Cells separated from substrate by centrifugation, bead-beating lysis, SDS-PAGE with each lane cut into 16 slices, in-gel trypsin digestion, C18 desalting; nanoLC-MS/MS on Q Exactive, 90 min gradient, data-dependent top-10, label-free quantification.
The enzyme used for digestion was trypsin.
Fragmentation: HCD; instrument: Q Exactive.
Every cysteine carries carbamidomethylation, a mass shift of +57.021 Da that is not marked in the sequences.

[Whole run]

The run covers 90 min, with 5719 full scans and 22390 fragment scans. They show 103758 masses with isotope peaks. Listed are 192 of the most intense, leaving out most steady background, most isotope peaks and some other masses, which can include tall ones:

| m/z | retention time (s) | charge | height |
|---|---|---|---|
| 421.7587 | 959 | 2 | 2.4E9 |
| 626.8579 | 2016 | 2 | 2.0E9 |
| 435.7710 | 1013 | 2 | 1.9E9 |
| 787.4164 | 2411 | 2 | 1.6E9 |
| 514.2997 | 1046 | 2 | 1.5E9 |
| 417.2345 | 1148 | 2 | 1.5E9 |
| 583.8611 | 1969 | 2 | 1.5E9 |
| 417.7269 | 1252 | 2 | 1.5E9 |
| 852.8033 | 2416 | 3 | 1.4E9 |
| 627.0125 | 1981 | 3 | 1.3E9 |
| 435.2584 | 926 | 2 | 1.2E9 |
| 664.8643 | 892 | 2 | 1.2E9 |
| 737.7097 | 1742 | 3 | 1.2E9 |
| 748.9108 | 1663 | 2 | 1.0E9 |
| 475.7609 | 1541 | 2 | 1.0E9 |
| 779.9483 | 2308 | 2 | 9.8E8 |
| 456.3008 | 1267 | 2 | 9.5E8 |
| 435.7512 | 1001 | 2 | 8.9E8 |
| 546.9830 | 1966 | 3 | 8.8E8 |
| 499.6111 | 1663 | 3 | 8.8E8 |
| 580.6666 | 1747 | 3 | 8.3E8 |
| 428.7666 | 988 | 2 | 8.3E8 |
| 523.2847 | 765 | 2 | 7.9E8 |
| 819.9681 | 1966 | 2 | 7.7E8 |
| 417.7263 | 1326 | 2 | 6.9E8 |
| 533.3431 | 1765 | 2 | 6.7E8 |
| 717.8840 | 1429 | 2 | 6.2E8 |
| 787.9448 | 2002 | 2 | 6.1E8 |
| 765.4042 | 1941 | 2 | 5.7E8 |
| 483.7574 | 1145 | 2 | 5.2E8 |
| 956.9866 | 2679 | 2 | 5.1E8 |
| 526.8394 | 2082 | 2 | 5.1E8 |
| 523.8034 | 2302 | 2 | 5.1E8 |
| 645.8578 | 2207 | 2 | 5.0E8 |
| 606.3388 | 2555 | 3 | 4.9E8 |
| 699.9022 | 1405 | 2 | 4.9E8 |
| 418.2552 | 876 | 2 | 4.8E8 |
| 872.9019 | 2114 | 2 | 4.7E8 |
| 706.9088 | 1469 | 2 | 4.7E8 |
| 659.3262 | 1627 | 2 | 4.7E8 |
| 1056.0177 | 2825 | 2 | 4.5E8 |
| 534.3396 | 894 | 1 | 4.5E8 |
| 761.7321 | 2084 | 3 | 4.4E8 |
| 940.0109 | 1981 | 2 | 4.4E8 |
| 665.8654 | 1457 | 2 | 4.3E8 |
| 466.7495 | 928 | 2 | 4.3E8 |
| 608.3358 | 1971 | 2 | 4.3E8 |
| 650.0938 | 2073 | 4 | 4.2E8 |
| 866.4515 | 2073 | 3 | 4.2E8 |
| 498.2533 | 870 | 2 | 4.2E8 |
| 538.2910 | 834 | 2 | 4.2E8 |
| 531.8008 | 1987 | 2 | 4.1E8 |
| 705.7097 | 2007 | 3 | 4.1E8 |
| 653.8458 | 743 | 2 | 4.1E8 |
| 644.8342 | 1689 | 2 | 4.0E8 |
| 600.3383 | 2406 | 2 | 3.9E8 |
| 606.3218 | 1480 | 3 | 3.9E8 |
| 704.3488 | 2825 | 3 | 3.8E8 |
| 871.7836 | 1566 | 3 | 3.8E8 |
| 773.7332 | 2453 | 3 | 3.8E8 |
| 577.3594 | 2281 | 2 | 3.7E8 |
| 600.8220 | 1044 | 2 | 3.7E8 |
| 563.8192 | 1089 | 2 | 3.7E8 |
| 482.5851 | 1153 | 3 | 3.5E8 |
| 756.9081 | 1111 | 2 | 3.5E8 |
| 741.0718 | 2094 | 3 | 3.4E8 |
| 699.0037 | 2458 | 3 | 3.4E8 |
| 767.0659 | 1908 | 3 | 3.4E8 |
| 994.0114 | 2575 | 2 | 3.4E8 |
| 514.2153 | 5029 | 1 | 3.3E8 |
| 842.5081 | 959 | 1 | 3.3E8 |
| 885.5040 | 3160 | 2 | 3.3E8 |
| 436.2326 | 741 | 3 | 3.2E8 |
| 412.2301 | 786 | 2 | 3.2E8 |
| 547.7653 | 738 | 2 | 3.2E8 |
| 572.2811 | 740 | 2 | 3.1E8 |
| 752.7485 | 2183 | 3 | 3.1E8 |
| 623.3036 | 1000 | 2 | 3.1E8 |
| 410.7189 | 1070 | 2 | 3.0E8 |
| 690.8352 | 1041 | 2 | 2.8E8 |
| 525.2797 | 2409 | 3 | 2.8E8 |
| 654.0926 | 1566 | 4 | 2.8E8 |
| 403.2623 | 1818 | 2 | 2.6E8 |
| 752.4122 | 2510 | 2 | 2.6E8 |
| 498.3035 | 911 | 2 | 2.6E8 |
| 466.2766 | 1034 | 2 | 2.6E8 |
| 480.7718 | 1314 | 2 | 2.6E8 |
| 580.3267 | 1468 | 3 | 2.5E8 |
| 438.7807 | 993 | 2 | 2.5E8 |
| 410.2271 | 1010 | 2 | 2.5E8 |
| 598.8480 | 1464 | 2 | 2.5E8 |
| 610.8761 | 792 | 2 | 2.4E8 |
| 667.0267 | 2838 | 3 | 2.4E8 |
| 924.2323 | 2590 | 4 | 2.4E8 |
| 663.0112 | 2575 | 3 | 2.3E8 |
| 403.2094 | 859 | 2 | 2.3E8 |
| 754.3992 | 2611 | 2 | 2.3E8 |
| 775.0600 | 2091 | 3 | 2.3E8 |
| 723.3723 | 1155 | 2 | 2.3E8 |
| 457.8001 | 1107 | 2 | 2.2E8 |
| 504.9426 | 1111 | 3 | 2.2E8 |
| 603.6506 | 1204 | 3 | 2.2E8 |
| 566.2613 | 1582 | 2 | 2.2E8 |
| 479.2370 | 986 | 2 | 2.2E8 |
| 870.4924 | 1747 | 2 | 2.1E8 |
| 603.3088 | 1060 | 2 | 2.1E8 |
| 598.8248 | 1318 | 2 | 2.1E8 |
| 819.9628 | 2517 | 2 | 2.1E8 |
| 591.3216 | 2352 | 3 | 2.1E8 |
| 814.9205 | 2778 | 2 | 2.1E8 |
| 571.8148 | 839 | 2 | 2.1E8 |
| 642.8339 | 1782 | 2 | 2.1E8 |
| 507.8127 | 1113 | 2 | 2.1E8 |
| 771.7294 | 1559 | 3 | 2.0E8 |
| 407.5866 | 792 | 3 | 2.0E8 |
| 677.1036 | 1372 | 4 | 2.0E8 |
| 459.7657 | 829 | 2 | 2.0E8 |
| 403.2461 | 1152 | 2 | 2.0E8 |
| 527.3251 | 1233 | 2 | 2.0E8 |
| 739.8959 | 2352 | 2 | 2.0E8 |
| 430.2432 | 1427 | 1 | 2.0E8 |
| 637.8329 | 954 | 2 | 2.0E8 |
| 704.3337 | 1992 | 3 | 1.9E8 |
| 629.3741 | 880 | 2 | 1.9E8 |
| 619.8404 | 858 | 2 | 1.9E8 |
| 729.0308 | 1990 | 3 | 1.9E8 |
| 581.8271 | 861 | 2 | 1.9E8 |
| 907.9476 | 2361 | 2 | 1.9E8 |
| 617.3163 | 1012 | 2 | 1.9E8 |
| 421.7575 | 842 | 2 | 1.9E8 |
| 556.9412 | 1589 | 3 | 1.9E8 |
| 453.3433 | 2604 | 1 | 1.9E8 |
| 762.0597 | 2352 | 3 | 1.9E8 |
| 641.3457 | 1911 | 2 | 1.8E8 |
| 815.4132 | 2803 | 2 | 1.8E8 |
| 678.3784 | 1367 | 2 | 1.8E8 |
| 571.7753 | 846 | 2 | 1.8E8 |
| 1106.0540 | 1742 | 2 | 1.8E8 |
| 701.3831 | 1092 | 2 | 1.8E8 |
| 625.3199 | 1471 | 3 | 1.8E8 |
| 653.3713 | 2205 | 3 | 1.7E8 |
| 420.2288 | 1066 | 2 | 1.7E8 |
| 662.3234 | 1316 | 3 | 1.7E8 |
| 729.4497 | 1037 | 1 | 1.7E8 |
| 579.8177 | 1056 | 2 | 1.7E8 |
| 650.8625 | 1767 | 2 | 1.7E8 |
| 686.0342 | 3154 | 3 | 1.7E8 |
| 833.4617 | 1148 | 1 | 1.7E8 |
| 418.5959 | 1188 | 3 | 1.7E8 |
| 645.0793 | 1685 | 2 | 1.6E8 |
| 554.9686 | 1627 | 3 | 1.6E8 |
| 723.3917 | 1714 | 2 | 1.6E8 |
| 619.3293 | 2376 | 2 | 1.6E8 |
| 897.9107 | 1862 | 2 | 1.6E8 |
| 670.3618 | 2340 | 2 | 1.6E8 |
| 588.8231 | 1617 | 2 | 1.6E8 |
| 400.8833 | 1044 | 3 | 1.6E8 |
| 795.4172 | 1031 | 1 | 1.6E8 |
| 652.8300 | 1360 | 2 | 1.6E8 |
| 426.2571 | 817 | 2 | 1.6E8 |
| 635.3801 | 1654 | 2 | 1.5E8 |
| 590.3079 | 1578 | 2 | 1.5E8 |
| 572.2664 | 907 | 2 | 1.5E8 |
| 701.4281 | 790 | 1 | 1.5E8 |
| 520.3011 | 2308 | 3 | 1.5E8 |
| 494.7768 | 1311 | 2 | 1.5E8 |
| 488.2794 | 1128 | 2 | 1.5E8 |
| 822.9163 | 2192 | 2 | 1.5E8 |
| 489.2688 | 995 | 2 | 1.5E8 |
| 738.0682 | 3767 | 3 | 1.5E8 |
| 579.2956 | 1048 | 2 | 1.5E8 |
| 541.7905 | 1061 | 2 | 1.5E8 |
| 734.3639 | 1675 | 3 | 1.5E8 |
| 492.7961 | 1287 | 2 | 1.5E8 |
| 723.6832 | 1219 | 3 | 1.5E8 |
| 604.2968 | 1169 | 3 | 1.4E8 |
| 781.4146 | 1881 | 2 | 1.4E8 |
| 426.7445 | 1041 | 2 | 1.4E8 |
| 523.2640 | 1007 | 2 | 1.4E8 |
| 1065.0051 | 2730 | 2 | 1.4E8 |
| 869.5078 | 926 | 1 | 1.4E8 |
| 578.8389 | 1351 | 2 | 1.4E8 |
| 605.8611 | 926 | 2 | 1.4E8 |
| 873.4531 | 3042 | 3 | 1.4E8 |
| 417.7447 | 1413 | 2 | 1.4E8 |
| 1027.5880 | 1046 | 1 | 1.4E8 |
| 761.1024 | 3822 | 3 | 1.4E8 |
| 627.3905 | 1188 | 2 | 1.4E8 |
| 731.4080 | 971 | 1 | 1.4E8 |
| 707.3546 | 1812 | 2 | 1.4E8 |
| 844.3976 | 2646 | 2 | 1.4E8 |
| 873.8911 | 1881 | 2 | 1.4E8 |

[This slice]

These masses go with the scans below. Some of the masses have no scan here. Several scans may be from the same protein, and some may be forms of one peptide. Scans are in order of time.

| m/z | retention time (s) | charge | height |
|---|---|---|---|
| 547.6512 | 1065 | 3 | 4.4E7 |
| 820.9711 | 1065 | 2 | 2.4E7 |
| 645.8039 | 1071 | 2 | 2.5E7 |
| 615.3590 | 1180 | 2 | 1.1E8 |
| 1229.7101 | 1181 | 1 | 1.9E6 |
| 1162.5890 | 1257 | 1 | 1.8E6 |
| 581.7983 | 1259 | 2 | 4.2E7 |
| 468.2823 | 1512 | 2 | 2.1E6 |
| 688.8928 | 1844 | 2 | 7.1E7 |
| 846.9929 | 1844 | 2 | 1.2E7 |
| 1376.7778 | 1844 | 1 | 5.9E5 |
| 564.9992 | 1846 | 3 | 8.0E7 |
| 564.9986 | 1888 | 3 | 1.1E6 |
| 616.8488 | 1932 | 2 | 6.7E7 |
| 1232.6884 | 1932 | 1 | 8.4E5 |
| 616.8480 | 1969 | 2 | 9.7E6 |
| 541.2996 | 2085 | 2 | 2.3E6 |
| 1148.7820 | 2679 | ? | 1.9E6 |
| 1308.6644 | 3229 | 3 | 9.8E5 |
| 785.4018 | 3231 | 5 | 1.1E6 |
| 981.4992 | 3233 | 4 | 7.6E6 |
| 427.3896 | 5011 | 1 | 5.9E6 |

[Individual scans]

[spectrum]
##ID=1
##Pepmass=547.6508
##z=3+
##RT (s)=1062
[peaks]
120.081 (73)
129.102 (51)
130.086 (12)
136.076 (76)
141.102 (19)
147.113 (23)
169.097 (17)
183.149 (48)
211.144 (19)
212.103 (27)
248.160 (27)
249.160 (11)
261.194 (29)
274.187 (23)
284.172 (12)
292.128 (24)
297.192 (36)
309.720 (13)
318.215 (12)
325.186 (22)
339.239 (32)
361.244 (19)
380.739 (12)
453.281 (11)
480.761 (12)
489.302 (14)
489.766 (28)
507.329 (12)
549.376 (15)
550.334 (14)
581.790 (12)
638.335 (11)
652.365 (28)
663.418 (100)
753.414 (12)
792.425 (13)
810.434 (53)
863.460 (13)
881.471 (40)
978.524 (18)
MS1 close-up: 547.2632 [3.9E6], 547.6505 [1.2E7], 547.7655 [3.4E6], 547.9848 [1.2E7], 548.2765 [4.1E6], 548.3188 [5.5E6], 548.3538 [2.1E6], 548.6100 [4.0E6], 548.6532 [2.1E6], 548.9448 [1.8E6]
Candidate: GGPIKPLPAGTYQITK
Match probability: 99%
From: Probable butyrate kinase (buk, B5Y8N0, Coprothermobacter proteolyticus)
Assignments:
* 129.10 = y1-H2O
* 130.09 = y1-NH3
* 136.08 = immonium Y
* 141.10 = PA-CO internal
* 147.11 = y1
* 169.10 = PA internal
* 183.15 = PI-CO internal
* 211.14 = PI internal
* 212.10 = b3
* 248.16 = y2
* 292.13 = YQ internal
* 297.19 = a4
* 325.19 = b4
* 339.24 = PIK internal
* 361.24 = y3
* 380.74 = b8^2
* 453.28 = b5
* 480.76 = y9-H2O^2
* 489.30 = y4
* 489.77 = y9^2
* 549.38 = PIKPL internal
* 550.33 = b6
* 652.37 = y5
* 663.42 = b7
* 753.41 = y6
* 792.43 = y7-H2O
* 810.43 = y7
* 863.46 = y8-H2O
* 881.47 = y8
* 978.52 = y9

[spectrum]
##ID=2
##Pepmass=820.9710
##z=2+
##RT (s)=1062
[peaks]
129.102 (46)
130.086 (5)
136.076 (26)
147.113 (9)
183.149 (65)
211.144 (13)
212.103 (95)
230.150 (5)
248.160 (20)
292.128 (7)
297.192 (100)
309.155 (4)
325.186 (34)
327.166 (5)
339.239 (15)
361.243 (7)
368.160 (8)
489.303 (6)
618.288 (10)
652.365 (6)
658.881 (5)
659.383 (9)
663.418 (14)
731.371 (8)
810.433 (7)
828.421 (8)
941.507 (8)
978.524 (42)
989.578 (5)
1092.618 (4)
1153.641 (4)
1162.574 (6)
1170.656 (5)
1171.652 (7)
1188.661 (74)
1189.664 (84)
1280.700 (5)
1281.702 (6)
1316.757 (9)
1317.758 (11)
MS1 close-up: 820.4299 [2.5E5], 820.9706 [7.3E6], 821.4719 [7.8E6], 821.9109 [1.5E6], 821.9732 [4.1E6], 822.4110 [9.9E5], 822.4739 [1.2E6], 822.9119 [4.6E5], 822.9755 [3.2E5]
The same neutral mass as scan 1, in a different charge state and at about the same time. The peaks in common include that scan's b7, y1, y2, y3, y4, y5, y7 and y9.
Candidate: GGPIKPLPAGTYQITK
Match probability: 99%
From: Probable butyrate kinase (buk, B5Y8N0, Coprothermobacter proteolyticus)
Assignments:
* 129.10 = y1-H2O
* 130.09 = y1-NH3
* 136.08 = immonium Y
* 147.11 = y1
* 183.15 = PI-CO internal
* 211.14 = PI internal
* 212.10 = b3
* 230.15 = y2-H2O
* 248.16 = y2
* 292.13 = YQ internal
* 297.19 = a4
* 325.19 = b4
* 327.17 = PAGT internal
* 339.24 = PIK internal
* 361.24 = y3
* 489.30 = y4
* 618.29 = PAGTYQ internal
* 652.37 = y5
* 658.88 = y12^2
* 663.42 = b7
* 810.43 = y7
* 978.52 = y9
* 989.58 = b11
* 1170.66 = y11-H2O
* 1171.65 = y11-H2O isotope
* 1188.66 = y11
* 1189.66 = y11 isotope
* 1280.70 = b13
* 1281.70 = b13 isotope
* 1316.76 = y12
* 1317.76 = y12 isotope

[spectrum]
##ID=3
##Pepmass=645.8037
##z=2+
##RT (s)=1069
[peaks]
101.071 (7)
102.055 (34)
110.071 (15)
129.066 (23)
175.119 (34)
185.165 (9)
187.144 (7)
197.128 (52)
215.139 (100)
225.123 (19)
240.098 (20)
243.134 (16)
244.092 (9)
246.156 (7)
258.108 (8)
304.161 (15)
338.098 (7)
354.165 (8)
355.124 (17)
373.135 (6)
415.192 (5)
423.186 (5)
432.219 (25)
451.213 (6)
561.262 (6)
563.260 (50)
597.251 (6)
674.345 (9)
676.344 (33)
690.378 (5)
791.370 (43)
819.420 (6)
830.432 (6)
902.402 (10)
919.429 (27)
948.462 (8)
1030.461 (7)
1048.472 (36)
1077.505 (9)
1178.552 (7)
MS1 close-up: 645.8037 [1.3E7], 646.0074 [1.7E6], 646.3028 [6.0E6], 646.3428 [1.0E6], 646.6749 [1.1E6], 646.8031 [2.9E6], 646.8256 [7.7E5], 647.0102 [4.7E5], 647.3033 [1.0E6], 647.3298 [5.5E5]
Candidate: EIEQDIMQER
Match probability: 99%
From: Probable butyrate kinase (buk, B5Y8N0, Coprothermobacter proteolyticus)
Assignments:
* 101.07 = immonium Q
* 102.06 = a1
* 175.12 = y1
* 215.14 = a2
* 225.12 = b2-H2O
* 240.10 = EQ-H2O internal
* 243.13 = b2
* 244.09 = QD internal
* 258.11 = EQ internal
* 304.16 = y2
* 354.17 = b3-H2O
* 355.12 = EQD-H2O internal
* 373.14 = EQD internal
* 415.19 = y3-NH3
* 432.22 = y3
* 451.21 = y7-H2O^2
* 563.26 = y4
* 597.25 = b5-H2O
* 676.34 = y5
* 791.37 = y6
* 902.40 = y7-NH3
* 919.43 = y7
* 1030.46 = y8-H2O
* 1048.47 = y8

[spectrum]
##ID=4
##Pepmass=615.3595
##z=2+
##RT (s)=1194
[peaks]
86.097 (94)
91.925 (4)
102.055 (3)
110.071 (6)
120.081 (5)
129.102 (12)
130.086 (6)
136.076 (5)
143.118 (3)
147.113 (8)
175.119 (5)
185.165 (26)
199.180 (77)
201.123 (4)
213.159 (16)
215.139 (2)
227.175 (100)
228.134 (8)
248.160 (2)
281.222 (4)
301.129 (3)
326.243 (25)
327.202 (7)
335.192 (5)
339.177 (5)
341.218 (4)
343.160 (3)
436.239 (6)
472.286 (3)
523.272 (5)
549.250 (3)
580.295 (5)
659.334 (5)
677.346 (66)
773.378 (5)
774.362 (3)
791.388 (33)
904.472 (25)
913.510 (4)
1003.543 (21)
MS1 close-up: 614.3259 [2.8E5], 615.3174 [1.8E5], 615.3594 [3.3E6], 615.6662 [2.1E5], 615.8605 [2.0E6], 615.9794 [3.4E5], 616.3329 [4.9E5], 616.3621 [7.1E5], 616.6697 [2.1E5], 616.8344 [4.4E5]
Candidate: ILVINPGSTSTK
Match probability: 99%
From: Probable butyrate kinase (buk, B5Y8N0, Coprothermobacter proteolyticus)
Assignments:
* 86.10 = immonium L/I
* 129.10 = y1-H2O
* 130.09 = y1-NH3
* 147.11 = y1
* 185.17 = LV-CO internal
* 199.18 = a2
* 213.16 = LV internal
* 227.18 = b2
* 228.13 = IN internal
* 248.16 = y2
* 326.24 = b3
* 327.20 = VIN internal
* 335.19 = y3
* 339.18 = y7^2
* 343.16 = PGST internal
* 436.24 = y4
* 523.27 = y5
* 580.30 = y6
* 659.33 = y7-H2O
* 677.35 = y7
* 773.38 = y8-H2O
* 774.36 = y8-NH3
* 791.39 = y8
* 904.47 = y9
* 1003.54 = y10

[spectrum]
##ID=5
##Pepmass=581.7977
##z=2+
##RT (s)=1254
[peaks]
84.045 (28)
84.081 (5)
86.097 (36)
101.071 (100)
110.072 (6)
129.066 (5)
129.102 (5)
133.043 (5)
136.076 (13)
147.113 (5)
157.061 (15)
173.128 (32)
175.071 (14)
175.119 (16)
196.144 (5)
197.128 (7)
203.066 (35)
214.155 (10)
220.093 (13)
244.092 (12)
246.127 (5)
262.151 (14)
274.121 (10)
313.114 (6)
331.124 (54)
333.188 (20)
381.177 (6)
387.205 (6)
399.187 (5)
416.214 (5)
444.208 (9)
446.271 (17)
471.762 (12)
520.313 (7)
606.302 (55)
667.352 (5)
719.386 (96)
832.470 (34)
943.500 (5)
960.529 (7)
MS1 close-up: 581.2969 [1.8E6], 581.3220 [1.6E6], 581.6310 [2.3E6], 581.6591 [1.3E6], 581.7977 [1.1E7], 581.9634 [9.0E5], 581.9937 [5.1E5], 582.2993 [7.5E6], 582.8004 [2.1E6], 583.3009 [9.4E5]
Candidate: SDQILCIASR
Match probability: 99%
From: Probable butyrate kinase (buk, B5Y8N0, Coprothermobacter proteolyticus)
Assignments:
* 84.05 = immonium Q-NH3
* 86.10 = immonium L/I
* 101.07 = immonium Q
* 133.04 = immonium C(cam)
* 175.07 = a2
* 175.12 = y1
* 203.07 = b2
* 244.09 = DQ internal
* 246.13 = LC-CO internal
* 262.15 = y2
* 274.12 = LC internal
* 313.11 = b3-H2O
* 331.12 = b3
* 333.19 = y3
* 387.21 = ILC internal
* 416.21 = a4
* 444.21 = b4
* 446.27 = y4
* 471.76 = y8-H2O^2
* 606.30 = y5
* 719.39 = y6
* 832.47 = y7
* 943.50 = y8-NH3
* 960.53 = y8

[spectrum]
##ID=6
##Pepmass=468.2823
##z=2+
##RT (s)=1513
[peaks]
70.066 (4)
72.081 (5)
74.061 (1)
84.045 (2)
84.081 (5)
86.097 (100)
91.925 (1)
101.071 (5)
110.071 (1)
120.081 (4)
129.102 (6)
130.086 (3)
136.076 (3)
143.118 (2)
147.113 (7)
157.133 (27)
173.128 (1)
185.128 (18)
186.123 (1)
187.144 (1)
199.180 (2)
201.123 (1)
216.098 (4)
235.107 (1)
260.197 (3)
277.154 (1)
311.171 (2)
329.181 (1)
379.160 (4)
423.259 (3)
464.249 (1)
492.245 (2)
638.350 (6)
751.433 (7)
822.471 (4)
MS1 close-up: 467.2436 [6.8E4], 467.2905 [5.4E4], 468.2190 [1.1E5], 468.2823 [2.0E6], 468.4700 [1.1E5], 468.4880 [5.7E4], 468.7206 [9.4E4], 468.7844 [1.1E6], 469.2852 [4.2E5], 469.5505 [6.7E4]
Candidate: LALSQYLK
Match probability: 99%
From: Forkhead-associated protein (Cthe_1334, A3DF37, Acetivibrio thermocellus)
Assignments:
* 84.05 = immonium Q-NH3
* 84.08 = immonium K-NH3
* 86.10 = immonium L/I
* 101.07 = immonium Q
* 129.10 = y1-H2O
* 130.09 = y1-NH3
* 136.08 = immonium Y
* 147.11 = y1
* 157.13 = a2
* 173.13 = LS-CO internal
* 185.13 = b2
* 201.12 = LS internal
* 216.10 = SQ internal
* 260.20 = y2
* 277.15 = YL internal
* 311.17 = LSQ-H2O internal
* 329.18 = LSQ internal
* 379.16 = SQY internal
* 423.26 = y3
* 492.25 = LSQY internal
* 638.35 = y5
* 751.43 = y6
* 822.47 = y7

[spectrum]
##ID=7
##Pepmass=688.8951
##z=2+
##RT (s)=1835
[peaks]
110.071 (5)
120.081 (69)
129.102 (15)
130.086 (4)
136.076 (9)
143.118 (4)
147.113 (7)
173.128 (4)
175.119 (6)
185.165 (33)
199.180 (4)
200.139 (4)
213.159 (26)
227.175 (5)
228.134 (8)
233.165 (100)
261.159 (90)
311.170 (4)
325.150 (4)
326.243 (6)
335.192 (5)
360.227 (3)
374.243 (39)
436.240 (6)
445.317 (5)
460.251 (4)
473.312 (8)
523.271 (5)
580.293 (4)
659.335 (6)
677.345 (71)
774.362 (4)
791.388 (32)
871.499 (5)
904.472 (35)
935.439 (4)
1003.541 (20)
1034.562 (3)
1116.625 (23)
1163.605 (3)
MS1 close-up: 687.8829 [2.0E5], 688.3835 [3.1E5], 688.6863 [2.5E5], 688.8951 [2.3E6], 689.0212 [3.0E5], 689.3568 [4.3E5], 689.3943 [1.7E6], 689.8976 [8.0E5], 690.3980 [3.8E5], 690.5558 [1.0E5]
Relative to scan 4, this peptide measures about 147.07 Da heavier. Shared peaks include that scan's y3, y4, y5, y6, y7, y8, y9 and y10. Shifted by that mass: scan 4's b2 to 374.24 (b3 here), b3 to 473.31 (b4 here).
Candidate: FILVINPGSTSTK
Match probability: 99%
From: Probable butyrate kinase (buk, B5Y8N0, Coprothermobacter proteolyticus)
Assignments:
* 120.08 = immonium F
* 129.10 = y1-H2O
* 130.09 = y1-NH3
* 147.11 = y1
* 185.17 = LV-CO internal
* 199.18 = IL-CO internal
* 200.14 = IN-CO internal
* 213.16 = LV internal
* 227.18 = IL internal
* 228.13 = IN internal
* 233.17 = a2
* 261.16 = b2
* 326.24 = ILV internal
* 335.19 = y3
* 374.24 = b3
* 436.24 = y4
* 445.32 = a4
* 473.31 = b4
* 523.27 = y5
* 580.29 = y6
* 659.34 = y7-H2O
* 677.35 = y7
* 774.36 = y8-NH3
* 791.39 = y8
* 904.47 = y9
* 1003.54 = y10
* 1116.63 = y11

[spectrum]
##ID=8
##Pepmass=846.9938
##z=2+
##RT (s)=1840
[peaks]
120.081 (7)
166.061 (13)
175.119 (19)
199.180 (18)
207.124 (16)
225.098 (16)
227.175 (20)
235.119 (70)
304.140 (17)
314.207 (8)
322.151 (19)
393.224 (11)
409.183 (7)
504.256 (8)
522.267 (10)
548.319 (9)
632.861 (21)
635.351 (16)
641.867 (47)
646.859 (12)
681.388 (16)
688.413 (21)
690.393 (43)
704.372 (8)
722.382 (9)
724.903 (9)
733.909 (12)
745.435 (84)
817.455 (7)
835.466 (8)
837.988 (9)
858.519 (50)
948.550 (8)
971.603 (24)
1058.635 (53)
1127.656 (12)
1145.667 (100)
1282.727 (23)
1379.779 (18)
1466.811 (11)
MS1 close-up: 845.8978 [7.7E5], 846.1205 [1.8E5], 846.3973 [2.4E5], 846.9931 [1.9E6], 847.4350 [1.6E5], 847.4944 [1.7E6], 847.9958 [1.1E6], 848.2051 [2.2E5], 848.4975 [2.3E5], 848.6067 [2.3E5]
Candidate: ILSPHSSLIGPVVAFR
Match probability: 99%
From: Probable butyrate kinase (buk, B5Y8N0, Coprothermobacter proteolyticus)
Assignments:
* 120.08 = immonium F
* 175.12 = y1
* 199.18 = a2
* 207.12 = PH-CO internal
* 225.10 = HS internal
* 227.18 = b2
* 235.12 = PH internal
* 304.14 = SPH-H2O internal
* 314.21 = b3
* 322.15 = SPH internal
* 393.22 = y3
* 409.18 = SPHS internal
* 522.27 = PHSSL internal
* 548.32 = b5
* 632.86 = y12-H2O^2
* 635.35 = b6
* 641.87 = y12^2
* 681.39 = y13-H2O^2
* 688.41 = y6
* 690.39 = y13^2
* 704.37 = b7-H2O
* 722.38 = b7
* 724.90 = y14-H2O^2
* 733.91 = y14^2
* 745.44 = y7
* 817.46 = b8-H2O
* 835.47 = b8
* 837.99 = prec-H2O^2
* 858.52 = y8
* 948.55 = b9
* 971.60 = y9
* 1058.64 = y10
* 1127.66 = y11-H2O
* 1145.67 = y11
* 1282.73 = y12
* 1379.78 = y13
* 1466.81 = y14

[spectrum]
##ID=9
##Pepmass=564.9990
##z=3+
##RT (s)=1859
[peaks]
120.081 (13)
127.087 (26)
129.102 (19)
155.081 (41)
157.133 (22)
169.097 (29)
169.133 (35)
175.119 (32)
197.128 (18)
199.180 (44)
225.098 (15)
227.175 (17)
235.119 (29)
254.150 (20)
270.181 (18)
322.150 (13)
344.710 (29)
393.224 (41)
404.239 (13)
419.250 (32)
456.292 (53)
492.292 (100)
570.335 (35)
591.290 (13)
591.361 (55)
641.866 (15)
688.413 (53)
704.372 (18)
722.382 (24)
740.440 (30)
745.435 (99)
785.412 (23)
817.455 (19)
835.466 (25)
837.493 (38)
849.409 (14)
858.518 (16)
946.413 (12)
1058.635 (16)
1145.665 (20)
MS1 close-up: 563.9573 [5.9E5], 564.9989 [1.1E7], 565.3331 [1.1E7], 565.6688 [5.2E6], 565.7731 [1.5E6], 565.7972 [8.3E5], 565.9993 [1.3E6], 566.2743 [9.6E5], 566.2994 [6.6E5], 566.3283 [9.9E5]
The same neutral mass as scan 8, at another charge and at about the same time. Shared peaks include scan 8's y1, y3, y6, y7, y8, y10, y11 and y12^2.
Candidate: ILSPHSSLIGPVVAFR
Match probability: 99%
From: Probable butyrate kinase (buk, B5Y8N0, Coprothermobacter proteolyticus)
Assignments:
* 120.08 = immonium F
* 127.09 = GP-CO internal
* 155.08 = GP internal
* 169.13 = PV-CO internal
* 175.12 = y1
* 197.13 = PV internal
* 199.18 = a2
* 225.10 = HS internal
* 227.18 = b2
* 235.12 = PH internal
* 254.15 = GPV internal
* 270.18 = VVA internal
* 322.15 = SPH internal
* 344.71 = y6^2
* 393.22 = y3
* 492.29 = y4
* 591.36 = y5
* 641.87 = y12^2
* 688.41 = y6
* 704.37 = b7-H2O
* 722.38 = b7
* 745.44 = y7
* 817.46 = b8-H2O
* 835.47 = b8
* 858.52 = y8
* 1058.64 = y10
* 1145.67 = y11

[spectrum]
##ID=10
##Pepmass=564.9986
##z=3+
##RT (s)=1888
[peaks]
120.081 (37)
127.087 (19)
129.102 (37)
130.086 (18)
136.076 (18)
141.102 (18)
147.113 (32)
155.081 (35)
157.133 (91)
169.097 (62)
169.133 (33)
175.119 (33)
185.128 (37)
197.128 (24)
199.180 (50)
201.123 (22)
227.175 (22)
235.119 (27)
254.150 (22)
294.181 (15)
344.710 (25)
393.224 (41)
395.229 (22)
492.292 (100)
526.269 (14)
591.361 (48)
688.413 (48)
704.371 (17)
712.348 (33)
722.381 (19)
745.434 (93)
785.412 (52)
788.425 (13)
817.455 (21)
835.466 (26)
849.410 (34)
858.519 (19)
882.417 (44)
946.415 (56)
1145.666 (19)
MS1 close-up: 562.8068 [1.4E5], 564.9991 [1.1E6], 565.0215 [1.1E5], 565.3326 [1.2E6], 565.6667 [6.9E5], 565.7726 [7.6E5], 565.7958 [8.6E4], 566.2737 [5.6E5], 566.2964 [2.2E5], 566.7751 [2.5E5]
Same neutral mass as scan 8, at another charge. The peaks in common include scan 8's b7, b8, y1, y3, y6, y7, y8 and y11.
Candidate: ILSPHSSLIGPVVAFR
Match probability: 99%
From: Probable butyrate kinase (buk, B5Y8N0, Coprothermobacter proteolyticus)
Assignments:
* 120.08 = immonium F
* 127.09 = GP-CO internal
* 155.08 = GP internal
* 169.13 = PV-CO internal
* 175.12 = y1
* 197.13 = PV internal
* 199.18 = a2
* 201.12 = LS internal
* 227.18 = b2
* 235.12 = PH internal
* 254.15 = GPV internal
* 344.71 = y6^2
* 393.22 = y3
* 492.29 = y4
* 591.36 = y5
* 688.41 = y6
* 704.37 = b7-H2O
* 722.38 = b7
* 745.43 = y7
* 817.46 = b8-H2O
* 835.47 = b8
* 858.52 = y8
* 1145.67 = y11
Apparently also in the isolation window: ALSM[+15.9949]WMTFK (2+), giving y1 147.11, b2 185.13, y2 294.18, y3 395.23, y4 526.27, y5 712.35, y7 946.42

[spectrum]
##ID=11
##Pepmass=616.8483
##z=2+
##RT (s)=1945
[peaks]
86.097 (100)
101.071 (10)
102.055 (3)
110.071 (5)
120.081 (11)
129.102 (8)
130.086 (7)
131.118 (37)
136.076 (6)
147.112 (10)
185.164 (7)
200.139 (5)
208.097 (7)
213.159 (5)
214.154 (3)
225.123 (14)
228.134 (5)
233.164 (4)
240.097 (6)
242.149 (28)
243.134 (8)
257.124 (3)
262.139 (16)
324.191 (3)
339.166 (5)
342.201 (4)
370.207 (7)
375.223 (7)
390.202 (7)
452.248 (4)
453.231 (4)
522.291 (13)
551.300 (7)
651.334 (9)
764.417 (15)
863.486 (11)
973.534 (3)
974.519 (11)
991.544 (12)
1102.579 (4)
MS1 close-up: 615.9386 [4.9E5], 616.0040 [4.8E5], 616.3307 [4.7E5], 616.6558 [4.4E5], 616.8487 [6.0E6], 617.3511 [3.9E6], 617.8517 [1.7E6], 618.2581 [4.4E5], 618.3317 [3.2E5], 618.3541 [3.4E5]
Candidate: LQQVLEFIDK
Match probability: 99%
From: Probable butyrate kinase (buk, B5Y8N0, Coprothermobacter proteolyticus)
Assignments:
* 86.10 = immonium L/I
* 101.07 = immonium Q
* 102.06 = immonium E
* 120.08 = immonium F
* 129.10 = y1-H2O
* 130.09 = y1-NH3
* 147.11 = y1
* 185.16 = VL-CO internal
* 200.14 = QV-CO internal
* 213.16 = VL internal
* 214.15 = a2
* 225.12 = b2-NH3
* 228.13 = QV internal
* 242.15 = b2
* 243.13 = LE internal
* 257.12 = QQ internal
* 262.14 = y2
* 324.19 = VLE-H2O internal
* 342.20 = VLE internal
* 370.21 = b3
* 375.22 = y3
* 390.20 = LEF internal
* 452.25 = b4-NH3
* 522.29 = y4
* 551.30 = y9-H2O^2
* 651.33 = y5
* 764.42 = y6
* 863.49 = y7
* 973.53 = y8-H2O
* 974.52 = y8-NH3
* 991.54 = y8
* 1102.58 = y9-NH3

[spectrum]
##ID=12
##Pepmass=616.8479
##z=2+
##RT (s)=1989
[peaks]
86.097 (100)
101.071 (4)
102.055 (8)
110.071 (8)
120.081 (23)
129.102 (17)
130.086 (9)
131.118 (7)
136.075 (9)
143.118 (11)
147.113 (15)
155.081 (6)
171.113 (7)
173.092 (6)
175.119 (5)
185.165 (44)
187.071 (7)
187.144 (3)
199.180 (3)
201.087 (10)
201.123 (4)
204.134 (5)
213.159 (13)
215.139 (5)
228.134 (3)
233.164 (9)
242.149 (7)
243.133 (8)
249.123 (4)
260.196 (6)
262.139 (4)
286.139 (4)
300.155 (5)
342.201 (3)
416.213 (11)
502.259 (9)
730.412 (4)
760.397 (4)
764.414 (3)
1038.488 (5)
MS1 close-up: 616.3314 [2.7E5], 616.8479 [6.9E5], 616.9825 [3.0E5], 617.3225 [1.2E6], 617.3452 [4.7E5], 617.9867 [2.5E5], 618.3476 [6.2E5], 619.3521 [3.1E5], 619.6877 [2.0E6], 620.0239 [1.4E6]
The same precursor as scan 11. Recurring here: that scan's b2, y1, y2 and y6.
Candidate: LQQVLEFIDK
Match probability: 90%
From: Probable butyrate kinase (buk, B5Y8N0, Coprothermobacter proteolyticus)
Assignments:
* 86.10 = immonium L/I
* 101.07 = immonium Q
* 102.06 = immonium E
* 120.08 = immonium F
* 129.10 = y1-H2O
* 130.09 = y1-NH3
* 147.11 = y1
* 242.15 = b2
* 262.14 = y2
* 342.20 = VLE internal
* 764.41 = y6

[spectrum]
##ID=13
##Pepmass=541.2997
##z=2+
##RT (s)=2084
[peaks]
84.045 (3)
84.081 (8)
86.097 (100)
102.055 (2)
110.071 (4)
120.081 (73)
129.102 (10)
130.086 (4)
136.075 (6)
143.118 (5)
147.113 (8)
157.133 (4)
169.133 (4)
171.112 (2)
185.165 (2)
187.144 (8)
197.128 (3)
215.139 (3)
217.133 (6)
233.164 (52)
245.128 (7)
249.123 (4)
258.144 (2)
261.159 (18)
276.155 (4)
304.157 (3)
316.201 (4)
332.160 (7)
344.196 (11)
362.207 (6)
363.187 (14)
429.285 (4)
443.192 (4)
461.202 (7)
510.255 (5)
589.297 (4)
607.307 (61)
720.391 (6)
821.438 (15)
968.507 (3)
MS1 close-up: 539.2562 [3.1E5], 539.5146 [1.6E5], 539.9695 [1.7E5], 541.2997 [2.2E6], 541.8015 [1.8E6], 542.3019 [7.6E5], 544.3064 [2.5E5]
Candidate: LFTIPFSEK
Match probability: 99%
From: DUF4097 domain-containing protein (COPRO5265_1248, B5Y9V7, Coprothermobacter proteolyticus)
Assignments:
* 84.05 = immonium E-H2O
* 84.08 = immonium K-NH3
* 86.10 = immonium L/I
* 102.06 = immonium E
* 120.08 = immonium F
* 129.10 = y1-H2O
* 130.09 = y1-NH3
* 147.11 = y1
* 187.14 = TI-CO internal
* 197.13 = TI-H2O internal
* 215.14 = TI internal
* 217.13 = PF-CO internal
* 233.16 = a2
* 245.13 = PF internal
* 249.12 = FT internal
* 258.14 = y2-H2O
* 261.16 = b2
* 276.16 = y2
* 304.16 = y5^2
* 332.16 = PFS internal
* 344.20 = b3-H2O
* 362.21 = b3
* 363.19 = y3
* 461.20 = PFSE internal
* 510.26 = y4
* 589.30 = y5-H2O
* 607.31 = y5
* 720.39 = y6
* 821.44 = y7
* 968.51 = y8

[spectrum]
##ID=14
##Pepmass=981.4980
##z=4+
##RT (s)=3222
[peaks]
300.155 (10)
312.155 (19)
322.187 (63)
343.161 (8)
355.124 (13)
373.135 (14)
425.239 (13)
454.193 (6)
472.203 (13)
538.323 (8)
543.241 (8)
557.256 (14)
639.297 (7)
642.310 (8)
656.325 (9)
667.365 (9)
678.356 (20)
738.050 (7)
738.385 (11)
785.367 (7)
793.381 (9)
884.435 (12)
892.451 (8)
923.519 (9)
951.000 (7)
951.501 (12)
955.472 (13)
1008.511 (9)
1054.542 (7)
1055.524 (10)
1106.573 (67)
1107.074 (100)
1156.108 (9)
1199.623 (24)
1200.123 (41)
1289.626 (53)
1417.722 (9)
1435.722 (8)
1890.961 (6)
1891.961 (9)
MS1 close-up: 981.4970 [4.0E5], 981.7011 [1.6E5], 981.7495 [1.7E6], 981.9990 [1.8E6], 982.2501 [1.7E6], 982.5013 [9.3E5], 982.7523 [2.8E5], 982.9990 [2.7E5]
Candidate: ALENEVEVAVEENVSVPVDLLEQKPHYVDQIDFR
Match probability: 99%
From: Probable butyrate kinase (buk, B5Y8N0, Coprothermobacter proteolyticus)
Assignments:
* 300.16 = EVA internal
* 312.16 = PVD internal
* 322.19 = y2
* 343.16 = NEV internal
* 355.12 = ENE-H2O internal
* 373.14 = ENE internal
* 425.24 = PVDL internal
* 472.20 = ENEV internal
* 538.32 = PVDLL internal
* 557.26 = b5
* 639.30 = b6-NH3
* 656.33 = b6
* 667.37 = PVDLLE internal
* 678.36 = y5
* 738.05 = y18^3
* 738.39 = y18^3 isotope
* 785.37 = b7
* 793.38 = y6
* 884.44 = b8
* 892.45 = y7
* 951.00 = y15^2
* 951.50 = y15^2 isotope
* 955.47 = b9
* 1008.51 = y16^2
* 1054.54 = b10
* 1055.52 = y8
* 1106.57 = y18^2
* 1107.07 = y18^2 isotope
* 1156.11 = y19^2
* 1199.62 = y20^2
* 1200.12 = y20^2 isotope
* 1289.63 = y10
* 1417.72 = y11

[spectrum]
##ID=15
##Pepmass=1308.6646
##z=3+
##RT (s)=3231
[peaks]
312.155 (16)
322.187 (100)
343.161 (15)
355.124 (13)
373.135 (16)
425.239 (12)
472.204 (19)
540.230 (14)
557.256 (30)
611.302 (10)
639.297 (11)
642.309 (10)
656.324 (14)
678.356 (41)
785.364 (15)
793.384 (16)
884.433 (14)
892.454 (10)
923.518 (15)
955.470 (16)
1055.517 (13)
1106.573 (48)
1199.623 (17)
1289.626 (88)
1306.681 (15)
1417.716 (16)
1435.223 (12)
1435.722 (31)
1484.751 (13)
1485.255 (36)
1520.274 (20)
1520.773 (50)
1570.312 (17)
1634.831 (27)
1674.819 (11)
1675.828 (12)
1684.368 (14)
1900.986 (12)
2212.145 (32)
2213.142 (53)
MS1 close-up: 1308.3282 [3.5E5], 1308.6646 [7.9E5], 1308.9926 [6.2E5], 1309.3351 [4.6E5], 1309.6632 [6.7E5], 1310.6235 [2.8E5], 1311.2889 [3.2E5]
Against scan 14, this peptide measures about 1.01 Da heavier. Recurring here: that scan's y5, y6, y7, y8, y10, y11, y18^2 and y20^2.
Candidate: ALENEVEVAVEEN[+0.9840]VSVPVDLLEQKPHYVDQIDFR
Match probability: 90%
From: Probable butyrate kinase (buk, B5Y8N0, Coprothermobacter proteolyticus)
Assignments:
* 312.16 = PVD internal
* 322.19 = y2
* 343.16 = NEV internal
* 355.12 = ENE-H2O internal
* 373.14 = ENE internal
* 425.24 = PVDL internal
* 472.20 = ENEV internal
* 540.23 = b5-NH3
* 557.26 = b5
* 639.30 = b6-NH3
* 656.32 = b6
* 678.36 = y5
* 785.36 = b7
* 793.38 = y6
* 884.43 = b8
* 892.45 = y7
* 955.47 = b9
* 1055.52 = y8
* 1106.57 = y18^2
* 1199.62 = y20^2
* 1289.63 = y10
* 1306.68 = y22^2
* 1417.72 = y11
* 1435.22 = b26^2
* 1435.72 = y24^2
* 1485.26 = y25^2
* 1520.77 = y26^2
* 1570.31 = y27^2
* 1634.83 = y28^2
* 1674.82 = y13
* 1675.83 = y29-NH3^2
* 1684.37 = y29^2
* 1900.99 = y15
* 2212.15 = y18
* 2213.14 = y18 isotope

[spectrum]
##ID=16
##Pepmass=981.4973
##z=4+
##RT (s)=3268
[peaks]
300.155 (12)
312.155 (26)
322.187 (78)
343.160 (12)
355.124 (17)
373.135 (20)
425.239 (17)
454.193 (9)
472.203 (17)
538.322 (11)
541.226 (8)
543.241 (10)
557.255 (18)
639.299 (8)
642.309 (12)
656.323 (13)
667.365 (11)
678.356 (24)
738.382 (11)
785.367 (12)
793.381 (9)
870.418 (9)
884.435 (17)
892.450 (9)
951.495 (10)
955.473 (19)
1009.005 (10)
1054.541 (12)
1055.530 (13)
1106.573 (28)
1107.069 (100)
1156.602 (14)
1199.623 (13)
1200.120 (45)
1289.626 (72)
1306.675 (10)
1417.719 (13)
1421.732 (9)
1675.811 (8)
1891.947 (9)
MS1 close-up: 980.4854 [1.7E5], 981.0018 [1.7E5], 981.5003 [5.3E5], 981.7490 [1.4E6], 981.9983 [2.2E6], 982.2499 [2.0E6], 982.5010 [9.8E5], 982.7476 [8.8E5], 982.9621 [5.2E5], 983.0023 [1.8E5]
The same precursor as scan 14. Shared peaks include scan 14's y2, y5, y6, y7, y10, y11, y18^2 and y20^2.
Candidate: ALENEVEVAVEENVSVPVDLLEQKPHYVDQIDFR
Match probability: 90%
From: Probable butyrate kinase (buk, B5Y8N0, Coprothermobacter proteolyticus)
Assignments:
* 300.16 = EVA internal
* 312.16 = PVD internal
* 322.19 = y2
* 343.16 = NEV internal
* 355.12 = ENE-H2O internal
* 373.14 = ENE internal
* 425.24 = PVDL internal
* 472.20 = ENEV internal
* 538.32 = PVDLL internal
* 557.26 = b5
* 639.30 = b6-NH3
* 656.32 = b6
* 667.37 = PVDLLE internal
* 678.36 = y5
* 785.37 = b7
* 793.38 = y6
* 884.44 = b8
* 892.45 = y7
* 955.47 = b9
* 1054.54 = b10
* 1106.57 = y18^2
* 1199.62 = y20^2
* 1289.63 = y10
* 1417.72 = y11

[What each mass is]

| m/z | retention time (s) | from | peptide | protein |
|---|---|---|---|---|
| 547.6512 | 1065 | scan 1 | GGPIKPLPAGTYQITK | buk |
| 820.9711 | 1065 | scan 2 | GGPIKPLPAGTYQITK | buk |
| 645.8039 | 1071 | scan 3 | EIEQDIMQER | buk |
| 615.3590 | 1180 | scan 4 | ILVINPGSTSTK | buk |
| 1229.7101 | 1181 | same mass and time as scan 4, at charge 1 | ILVINPGSTSTK | buk |
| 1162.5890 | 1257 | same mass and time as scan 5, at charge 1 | SDQILCIASR | buk |
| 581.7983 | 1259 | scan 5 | SDQILCIASR | buk |
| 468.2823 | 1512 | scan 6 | LALSQYLK | Forkhead-associated protein (A3DF37) |
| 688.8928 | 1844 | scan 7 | FILVINPGSTSTK | buk |
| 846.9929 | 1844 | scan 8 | ILSPHSSLIGPVVAFR | buk |
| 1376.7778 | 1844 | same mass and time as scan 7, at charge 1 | FILVINPGSTSTK | buk |
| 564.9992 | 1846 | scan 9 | ILSPHSSLIGPVVAFR | buk |
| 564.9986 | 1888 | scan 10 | ILSPHSSLIGPVVAFR | buk |
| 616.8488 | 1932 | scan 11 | LQQVLEFIDK | buk |
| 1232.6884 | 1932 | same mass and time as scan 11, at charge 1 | LQQVLEFIDK | buk |
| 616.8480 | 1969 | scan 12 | LQQVLEFIDK | buk |
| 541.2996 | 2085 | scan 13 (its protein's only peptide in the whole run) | LFTIPFSEK | DUF4097 domain-containing protein (B5Y9V7) (rests on one peptide) |
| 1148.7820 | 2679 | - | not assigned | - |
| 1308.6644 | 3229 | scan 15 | ALENEVEVAVEEN[+0.9840]VSVPVDLLEQKPHYVDQIDFR | buk |
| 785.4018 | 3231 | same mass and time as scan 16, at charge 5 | ALENEVEVAVEENVSVPVDLLEQKPHYVDQIDFR | buk |
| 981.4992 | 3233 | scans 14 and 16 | ALENEVEVAVEENVSVPVDLLEQKPHYVDQIDFR | buk |
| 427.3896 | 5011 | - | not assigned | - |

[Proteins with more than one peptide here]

- Scans 1, 2, 3, 4, 5, 7, 8, 9, 10, 11, 12, 14, 15 and 16: 8 peptides of Probable butyrate kinase (buk, B5Y8N0, Coprothermobacter proteolyticus). These scans cover residues 7-19, 25-68 and 73-124 of its 366 residues.